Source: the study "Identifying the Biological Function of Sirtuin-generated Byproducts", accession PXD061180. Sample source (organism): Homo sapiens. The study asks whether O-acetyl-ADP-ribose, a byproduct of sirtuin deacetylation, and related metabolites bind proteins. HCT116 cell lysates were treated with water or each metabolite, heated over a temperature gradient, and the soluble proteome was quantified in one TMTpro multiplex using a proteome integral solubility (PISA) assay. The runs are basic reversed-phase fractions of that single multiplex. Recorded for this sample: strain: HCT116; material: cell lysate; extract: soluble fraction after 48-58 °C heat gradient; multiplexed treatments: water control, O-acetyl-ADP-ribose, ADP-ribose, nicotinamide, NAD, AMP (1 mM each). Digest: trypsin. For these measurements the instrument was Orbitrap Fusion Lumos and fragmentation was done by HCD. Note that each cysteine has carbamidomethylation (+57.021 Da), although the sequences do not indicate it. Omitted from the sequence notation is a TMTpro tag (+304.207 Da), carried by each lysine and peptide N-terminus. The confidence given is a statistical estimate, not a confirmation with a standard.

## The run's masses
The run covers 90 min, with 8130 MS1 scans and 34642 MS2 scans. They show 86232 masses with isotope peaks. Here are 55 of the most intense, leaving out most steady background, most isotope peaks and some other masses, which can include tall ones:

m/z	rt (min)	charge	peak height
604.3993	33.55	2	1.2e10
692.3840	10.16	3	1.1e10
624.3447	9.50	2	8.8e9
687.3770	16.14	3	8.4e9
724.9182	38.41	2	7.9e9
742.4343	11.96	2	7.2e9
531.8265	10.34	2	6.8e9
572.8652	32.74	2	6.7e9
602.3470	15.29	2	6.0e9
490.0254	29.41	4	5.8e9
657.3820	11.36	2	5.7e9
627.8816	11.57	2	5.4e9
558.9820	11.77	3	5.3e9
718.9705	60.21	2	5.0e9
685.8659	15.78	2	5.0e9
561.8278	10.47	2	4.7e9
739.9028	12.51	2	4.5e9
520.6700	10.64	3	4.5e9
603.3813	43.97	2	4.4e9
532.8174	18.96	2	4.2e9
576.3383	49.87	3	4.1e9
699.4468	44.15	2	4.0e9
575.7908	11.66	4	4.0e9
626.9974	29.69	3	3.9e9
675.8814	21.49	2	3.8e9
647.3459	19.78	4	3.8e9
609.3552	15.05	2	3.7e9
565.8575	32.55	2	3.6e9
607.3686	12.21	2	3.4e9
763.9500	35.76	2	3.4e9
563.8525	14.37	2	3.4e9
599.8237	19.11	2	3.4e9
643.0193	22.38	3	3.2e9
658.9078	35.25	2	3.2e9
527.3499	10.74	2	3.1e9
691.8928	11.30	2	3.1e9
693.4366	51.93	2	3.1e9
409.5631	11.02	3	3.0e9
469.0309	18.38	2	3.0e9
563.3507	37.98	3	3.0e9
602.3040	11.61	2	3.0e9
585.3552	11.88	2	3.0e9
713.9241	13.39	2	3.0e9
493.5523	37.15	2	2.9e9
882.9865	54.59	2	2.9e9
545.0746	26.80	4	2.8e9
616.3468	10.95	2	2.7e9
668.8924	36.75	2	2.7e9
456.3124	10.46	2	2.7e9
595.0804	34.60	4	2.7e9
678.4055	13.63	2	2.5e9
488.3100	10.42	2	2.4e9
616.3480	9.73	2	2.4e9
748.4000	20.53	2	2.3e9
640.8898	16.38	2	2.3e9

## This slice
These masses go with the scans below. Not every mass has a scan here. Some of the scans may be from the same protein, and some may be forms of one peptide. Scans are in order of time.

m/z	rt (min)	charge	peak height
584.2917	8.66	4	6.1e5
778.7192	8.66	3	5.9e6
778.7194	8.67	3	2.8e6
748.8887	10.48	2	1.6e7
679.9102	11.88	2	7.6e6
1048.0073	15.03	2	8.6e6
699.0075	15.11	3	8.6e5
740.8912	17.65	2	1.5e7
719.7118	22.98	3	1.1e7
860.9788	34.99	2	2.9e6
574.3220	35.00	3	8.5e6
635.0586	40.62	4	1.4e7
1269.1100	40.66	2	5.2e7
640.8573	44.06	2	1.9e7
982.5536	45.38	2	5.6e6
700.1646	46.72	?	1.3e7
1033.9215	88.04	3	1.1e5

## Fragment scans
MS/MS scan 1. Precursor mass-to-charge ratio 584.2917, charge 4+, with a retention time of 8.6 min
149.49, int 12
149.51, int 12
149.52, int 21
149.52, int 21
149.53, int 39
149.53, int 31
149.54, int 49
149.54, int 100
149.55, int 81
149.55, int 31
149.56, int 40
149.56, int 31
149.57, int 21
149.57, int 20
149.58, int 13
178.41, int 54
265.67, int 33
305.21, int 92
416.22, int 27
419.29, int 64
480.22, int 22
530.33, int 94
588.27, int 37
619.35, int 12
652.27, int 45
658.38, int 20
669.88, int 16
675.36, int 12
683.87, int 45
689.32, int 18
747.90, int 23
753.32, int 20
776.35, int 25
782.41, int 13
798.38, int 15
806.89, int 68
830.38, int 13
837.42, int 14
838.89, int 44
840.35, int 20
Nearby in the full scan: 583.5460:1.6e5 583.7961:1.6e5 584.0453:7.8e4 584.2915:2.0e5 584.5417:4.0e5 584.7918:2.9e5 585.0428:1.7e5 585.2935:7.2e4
First choice: PQQPTRPQEQSTGDTM(ox)GR
Probability: 90%
Ions assigned: 530.33: b2 | 305.21: intact tag | 806.89: y15-CH4SO²⁺ | 652.27: y6 | 683.87: b9²⁺ | 838.89: y15²⁺ | 588.27: y6-CH4SO | 416.22: y4-CH4SO | 776.35: y8-CH4SO | 747.90: b10²⁺ | 480.22: y4 | 753.32: y7 | 840.35: y8 | 658.38: b3 | 689.32: y7-CH4SO | 830.38: y15-NH3²⁺ | 782.41: b11-H2O²⁺ | 619.35: b8²⁺ | 675.36: b9-NH3²⁺

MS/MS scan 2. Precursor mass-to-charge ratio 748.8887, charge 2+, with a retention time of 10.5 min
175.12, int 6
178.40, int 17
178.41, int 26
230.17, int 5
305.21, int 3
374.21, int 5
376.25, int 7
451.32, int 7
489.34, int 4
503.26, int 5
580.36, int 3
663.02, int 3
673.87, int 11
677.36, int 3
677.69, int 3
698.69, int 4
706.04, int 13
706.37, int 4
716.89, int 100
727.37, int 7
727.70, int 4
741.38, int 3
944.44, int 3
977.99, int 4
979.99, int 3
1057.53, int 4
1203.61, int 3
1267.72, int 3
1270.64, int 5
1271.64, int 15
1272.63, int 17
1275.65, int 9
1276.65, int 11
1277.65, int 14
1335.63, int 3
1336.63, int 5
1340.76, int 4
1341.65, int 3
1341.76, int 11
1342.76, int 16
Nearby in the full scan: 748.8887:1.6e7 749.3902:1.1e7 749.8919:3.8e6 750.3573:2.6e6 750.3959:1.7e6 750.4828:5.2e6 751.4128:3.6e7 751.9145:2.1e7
First choice: ALTQM(ox)EEAQR
Probability: 90%
Ions assigned: 716.89: prec-CH4SO²⁺ | 376.25: b1 | 175.12: y1 | 374.21: y3 | 503.26: y4 | 1057.53: y9-CH4SO | 489.34: b2 | 305.21: intact tag | 944.44: y8-CH4SO

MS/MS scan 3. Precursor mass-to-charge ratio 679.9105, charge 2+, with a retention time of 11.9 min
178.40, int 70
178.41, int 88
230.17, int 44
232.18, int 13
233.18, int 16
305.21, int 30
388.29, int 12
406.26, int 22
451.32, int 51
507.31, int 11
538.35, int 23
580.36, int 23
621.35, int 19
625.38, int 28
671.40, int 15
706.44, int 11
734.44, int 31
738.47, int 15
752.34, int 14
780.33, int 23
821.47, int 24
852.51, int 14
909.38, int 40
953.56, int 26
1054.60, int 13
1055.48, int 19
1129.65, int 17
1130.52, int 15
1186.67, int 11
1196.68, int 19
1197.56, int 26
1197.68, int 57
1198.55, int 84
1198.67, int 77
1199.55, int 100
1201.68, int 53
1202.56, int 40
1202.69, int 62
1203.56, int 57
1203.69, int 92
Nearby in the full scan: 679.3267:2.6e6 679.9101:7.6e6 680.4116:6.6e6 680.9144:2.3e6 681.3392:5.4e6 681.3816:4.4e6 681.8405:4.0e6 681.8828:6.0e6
First choice: TTNLSSK
Probability: 99%
Ions assigned: 451.32: y1 | 734.44: b4 | 305.21: intact tag | 625.38: y3 | 953.56: y6 | 821.47: b5 | 538.35: y2 | 406.26: b1 | 621.35: b3 | 738.47: y4 | 671.40: prec-NH3²⁺ | 852.51: y5 | 507.31: b2 | 706.44: a4

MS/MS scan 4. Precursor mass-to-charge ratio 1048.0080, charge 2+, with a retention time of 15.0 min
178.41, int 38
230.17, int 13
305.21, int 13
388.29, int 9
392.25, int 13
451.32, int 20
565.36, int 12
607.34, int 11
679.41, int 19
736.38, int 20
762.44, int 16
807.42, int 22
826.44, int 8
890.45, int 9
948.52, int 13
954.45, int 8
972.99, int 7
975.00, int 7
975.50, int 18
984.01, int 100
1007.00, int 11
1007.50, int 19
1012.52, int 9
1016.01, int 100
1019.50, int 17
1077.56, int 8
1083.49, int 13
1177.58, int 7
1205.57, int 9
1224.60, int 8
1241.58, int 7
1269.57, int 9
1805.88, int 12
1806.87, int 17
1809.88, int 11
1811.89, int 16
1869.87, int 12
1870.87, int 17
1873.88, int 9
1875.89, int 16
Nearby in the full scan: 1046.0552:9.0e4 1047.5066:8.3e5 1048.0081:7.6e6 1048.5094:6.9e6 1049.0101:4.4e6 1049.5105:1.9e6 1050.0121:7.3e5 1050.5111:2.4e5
First choice: STNEAM(ox)EWM(ox)NNK
Probability: 99%
Ions assigned: 1016.01: prec-CH4SO²⁺ | 807.42: b5 | 451.32: y1 | 736.38: b4 | 679.41: y3 | 1019.50: b7-CH4SO | 762.44: y4-CH4SO | 392.25: b1 | 305.21: intact tag | 1083.49: b7 | 948.52: y5-CH4SO | 565.36: y2 | 607.34: b3 | 1205.57: b8-CH4SO | 1012.52: y5 | 1269.57: b8 | 890.45: b6-CH4SO | 954.45: b6 | 1224.60: y7-CH4SO | 1077.56: y6-CH4SO | 826.44: y4 | 1241.58: a8

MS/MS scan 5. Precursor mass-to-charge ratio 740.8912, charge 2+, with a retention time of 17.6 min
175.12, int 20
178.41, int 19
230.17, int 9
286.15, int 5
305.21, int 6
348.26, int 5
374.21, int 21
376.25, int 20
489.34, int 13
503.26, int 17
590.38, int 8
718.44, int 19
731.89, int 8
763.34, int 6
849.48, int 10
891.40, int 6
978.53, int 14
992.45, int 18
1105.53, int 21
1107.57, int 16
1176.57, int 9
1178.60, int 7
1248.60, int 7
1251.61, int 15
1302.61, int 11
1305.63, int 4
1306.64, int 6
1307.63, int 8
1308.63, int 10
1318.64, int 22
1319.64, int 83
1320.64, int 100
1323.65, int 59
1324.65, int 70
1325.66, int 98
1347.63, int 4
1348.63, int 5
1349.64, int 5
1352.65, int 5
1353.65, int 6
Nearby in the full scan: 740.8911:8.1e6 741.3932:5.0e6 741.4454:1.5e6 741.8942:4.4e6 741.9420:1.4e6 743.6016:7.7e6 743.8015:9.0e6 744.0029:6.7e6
Against scan 2, the neutral mass is about 15.99 Da lighter. Recurring here: scan 2's b1, b2, y1, y3 and y4.
First choice: ALTQMEEAQR
Probability: 99%
Ions assigned: 374.21: y3 | 1105.53: y9 | 376.25: b1 | 175.12: y1 | 718.44: b4 | 992.45: y8 | 503.26: y4 | 1107.57: b7 | 978.53: b6 | 489.34: b2 | 849.48: b5 | 590.38: b3 | 731.89: prec-H2O²⁺ | 1178.60: b8 | 891.40: y7 | 305.21: intact tag | 763.34: y6 | 348.26: a1 | 286.15: y2-NH3

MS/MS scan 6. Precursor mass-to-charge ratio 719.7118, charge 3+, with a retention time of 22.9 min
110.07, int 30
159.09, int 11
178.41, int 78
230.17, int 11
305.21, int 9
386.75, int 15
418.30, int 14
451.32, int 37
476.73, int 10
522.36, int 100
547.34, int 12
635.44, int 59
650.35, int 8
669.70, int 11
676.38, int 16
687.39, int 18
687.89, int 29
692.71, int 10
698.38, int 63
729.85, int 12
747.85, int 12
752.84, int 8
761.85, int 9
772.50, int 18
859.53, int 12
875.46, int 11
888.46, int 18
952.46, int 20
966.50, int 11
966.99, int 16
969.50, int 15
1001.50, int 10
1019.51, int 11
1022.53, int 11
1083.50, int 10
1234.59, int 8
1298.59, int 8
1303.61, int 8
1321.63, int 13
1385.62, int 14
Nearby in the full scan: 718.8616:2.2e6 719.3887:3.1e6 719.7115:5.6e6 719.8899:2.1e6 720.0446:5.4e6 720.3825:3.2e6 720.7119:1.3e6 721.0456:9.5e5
First choice: IEEM(ox)EMTNSHLAK
Probability: 99%
Ions assigned: 522.36: y2 | 698.38: prec-CH4SO³⁺ | 635.44: y3 | 451.32: y1 | 110.07: imm(H) | 952.46: b5 | 888.46: b5-CH4SO | 772.50: y4 | 676.38: b3 | 386.75: y4²⁺ | 418.30: b1 | 1385.62: b9 | 1321.63: b9-CH4SO | 547.34: b2 | 859.53: y5 | 1019.51: b6-CH4SO | 1083.50: b6 | 761.85: b10²⁺ | 305.21: intact tag | 1234.59: b8-CH4SO | 1298.59: b8 | 752.84: b10-H2O²⁺

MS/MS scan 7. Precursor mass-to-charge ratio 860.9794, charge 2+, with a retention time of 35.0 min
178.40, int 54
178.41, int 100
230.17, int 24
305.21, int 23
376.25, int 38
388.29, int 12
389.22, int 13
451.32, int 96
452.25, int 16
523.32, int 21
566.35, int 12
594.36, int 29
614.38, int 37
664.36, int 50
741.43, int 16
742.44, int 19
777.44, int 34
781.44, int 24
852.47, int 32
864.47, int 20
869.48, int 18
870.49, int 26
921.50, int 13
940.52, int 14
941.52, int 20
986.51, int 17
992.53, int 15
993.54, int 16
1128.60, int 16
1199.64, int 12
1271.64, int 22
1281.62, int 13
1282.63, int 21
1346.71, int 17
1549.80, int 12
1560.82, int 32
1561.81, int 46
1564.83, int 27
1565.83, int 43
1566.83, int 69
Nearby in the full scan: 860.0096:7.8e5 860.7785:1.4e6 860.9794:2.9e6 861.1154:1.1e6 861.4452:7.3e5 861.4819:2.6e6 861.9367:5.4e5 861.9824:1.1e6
First choice: AFAFQASQDK
Probability: 99%
Ions assigned: 451.32: y1 | 664.36: y9-H2O²⁺ | 376.25: b1 | 852.47: y5 | 594.36: b3 | 781.44: y4 | 305.21: intact tag | 523.32: b2 | 869.48: b5 | 741.43: b4 | 940.52: b6 | 566.35: y2

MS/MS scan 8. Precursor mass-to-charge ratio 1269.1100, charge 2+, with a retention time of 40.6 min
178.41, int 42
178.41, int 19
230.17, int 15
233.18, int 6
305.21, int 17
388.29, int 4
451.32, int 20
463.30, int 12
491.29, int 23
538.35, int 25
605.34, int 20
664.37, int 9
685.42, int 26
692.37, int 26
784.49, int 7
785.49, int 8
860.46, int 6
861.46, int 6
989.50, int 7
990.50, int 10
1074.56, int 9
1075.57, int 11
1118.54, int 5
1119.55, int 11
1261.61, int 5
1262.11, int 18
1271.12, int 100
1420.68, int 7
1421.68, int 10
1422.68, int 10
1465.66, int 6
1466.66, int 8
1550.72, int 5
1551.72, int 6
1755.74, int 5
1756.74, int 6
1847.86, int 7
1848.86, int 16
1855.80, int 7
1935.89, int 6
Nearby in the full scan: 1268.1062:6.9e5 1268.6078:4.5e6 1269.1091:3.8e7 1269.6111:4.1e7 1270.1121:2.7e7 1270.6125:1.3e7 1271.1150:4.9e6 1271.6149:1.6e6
First choice: WNSPAEEGSSDCEVFSK
Probability: 99%
Ions assigned: 692.37: b3 | 685.42: y3 | 538.35: y2 | 491.29: b1 | 605.34: b2 | 451.32: y1 | 305.21: intact tag | 463.30: a1 | 664.37: a3 | 989.50: b6 | 784.49: y4 | 861.46: b5 M+1 | 860.46: b5 | 1118.54: b7

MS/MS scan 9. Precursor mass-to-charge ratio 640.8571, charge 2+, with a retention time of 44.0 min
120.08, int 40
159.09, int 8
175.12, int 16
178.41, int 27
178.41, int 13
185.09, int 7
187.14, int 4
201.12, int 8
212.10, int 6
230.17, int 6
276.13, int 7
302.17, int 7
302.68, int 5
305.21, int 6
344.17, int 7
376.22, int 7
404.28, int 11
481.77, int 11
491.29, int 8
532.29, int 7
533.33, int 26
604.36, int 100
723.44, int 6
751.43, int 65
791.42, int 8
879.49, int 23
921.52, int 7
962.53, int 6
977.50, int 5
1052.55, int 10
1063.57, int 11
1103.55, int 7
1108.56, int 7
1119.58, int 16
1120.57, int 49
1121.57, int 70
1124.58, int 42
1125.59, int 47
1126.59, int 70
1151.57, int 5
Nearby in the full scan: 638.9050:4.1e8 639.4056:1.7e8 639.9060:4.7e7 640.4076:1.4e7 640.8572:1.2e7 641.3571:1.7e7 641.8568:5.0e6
First choice: WLSTQWR
Probability: 90%
Ions assigned: 175.12: y1 | 159.09: imm(W) | 491.29: b1 | 344.17: y2-NH3 | 305.21: intact tag

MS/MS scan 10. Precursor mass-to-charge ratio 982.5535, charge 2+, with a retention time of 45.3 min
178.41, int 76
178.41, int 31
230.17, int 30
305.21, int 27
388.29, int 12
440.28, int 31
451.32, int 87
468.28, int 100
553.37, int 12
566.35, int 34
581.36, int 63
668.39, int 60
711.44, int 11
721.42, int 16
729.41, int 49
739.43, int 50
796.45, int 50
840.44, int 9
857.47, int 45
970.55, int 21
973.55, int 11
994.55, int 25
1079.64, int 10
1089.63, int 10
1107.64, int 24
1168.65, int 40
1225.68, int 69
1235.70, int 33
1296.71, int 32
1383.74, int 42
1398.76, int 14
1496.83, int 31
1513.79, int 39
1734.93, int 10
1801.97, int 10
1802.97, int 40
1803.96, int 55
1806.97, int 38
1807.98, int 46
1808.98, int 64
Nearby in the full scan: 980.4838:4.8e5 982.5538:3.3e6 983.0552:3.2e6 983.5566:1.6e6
First choice: YLSAGPTLQYDK
Probability: 99%
Ions assigned: 468.28: b1 | 451.32: y1 | 1225.68: y8 | 581.36: b2 | 668.39: b3 | 739.43: b4 | 796.45: b5 | 729.41: y3 | 857.47: y4 | 1383.74: y10 | 1168.65: y7 | 1513.79: b11 | 566.35: y2 | 1235.70: b9 | 1296.71: y9 | 1496.83: y11 | 440.28: a1 | 305.21: intact tag | 994.55: b7 | 1107.64: b8 | 970.55: y5 | 721.42: b4-H2O | 1398.76: b10 | 553.37: a2 | 711.44: a4 | 973.55: prec-H2O²⁺ | 1089.63: b8-H2O | 1079.64: a8 | 840.44: y4-NH3

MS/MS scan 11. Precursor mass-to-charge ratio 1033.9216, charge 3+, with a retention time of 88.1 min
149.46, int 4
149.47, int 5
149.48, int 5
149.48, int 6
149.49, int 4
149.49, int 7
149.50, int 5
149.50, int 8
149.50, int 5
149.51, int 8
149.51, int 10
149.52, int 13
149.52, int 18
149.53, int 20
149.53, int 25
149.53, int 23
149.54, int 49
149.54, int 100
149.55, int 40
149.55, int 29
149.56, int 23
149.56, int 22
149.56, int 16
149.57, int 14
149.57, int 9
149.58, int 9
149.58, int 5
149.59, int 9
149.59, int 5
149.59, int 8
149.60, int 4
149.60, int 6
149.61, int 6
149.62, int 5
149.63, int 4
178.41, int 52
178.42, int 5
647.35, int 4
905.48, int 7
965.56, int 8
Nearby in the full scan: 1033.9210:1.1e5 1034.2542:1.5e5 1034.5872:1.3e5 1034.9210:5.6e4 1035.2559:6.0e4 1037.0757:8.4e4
First choice: FLGATTDTTVLEANAVLLGIQESK
Probability: 60%
Other possibilities: something else 40%
Ions assigned: 965.56: y6

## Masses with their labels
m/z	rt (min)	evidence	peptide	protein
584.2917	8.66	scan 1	PQQPTRPQEQSTGDTM(ox)GR	ZWINT
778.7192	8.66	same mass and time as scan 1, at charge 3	PQQPTRPQEQSTGDTM(ox)GR	ZWINT
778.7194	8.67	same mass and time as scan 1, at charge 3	PQQPTRPQEQSTGDTM(ox)GR	ZWINT
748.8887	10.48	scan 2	ALTQM(ox)EEAQR	ZWINT
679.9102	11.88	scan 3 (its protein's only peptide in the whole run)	TTNLSSK	EXOC5 (rests on one peptide)
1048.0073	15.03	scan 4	STNEAM(ox)EWM(ox)NNK	HSPA4
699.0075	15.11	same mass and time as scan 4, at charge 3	STNEAM(ox)EWM(ox)NNK	HSPA4
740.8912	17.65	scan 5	ALTQMEEAQR	ZWINT
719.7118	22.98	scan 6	IEEM(ox)EMTNSHLAK	LRRFIP2
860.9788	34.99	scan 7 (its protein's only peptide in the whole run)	AFAFQASQDK	MKRN2 (rests on one peptide)
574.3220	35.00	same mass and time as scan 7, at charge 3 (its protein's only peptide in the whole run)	AFAFQASQDK	MKRN2 (rests on one peptide)
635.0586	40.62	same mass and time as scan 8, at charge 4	WNSPAEEGSSDCEVFSK	HSPA4
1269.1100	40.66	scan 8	WNSPAEEGSSDCEVFSK	HSPA4
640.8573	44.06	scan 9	WLSTQWR	VANGL1
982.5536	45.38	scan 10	YLSAGPTLQYDK	VANGL1
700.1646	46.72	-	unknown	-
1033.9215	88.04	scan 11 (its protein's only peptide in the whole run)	FLGATTDTTVLEANAVLLGIQESK (uncertain)	MRPS28, if the peptide is right (rests on one peptide)

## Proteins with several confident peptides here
- Scans 1, 2 and 5: 2 peptides of Outer kinetochore KNL1 complex subunit ZWINT (ZWINT, O95229). These scans cover residues 117-126 and 240-257 of its 277 residues.
- Scans 4 and 8: 2 peptides of Heat shock 70 kDa protein 4 (HSPA4, P34932). These scans cover residues 406-422 and 737-748 of its 840 residues.
- Scans 9 and 10: 2 peptides of Vang-like protein 1 (VANGL1, Q8TAA9). These scans cover residues 444-455 and 458-464 of its 524 residues.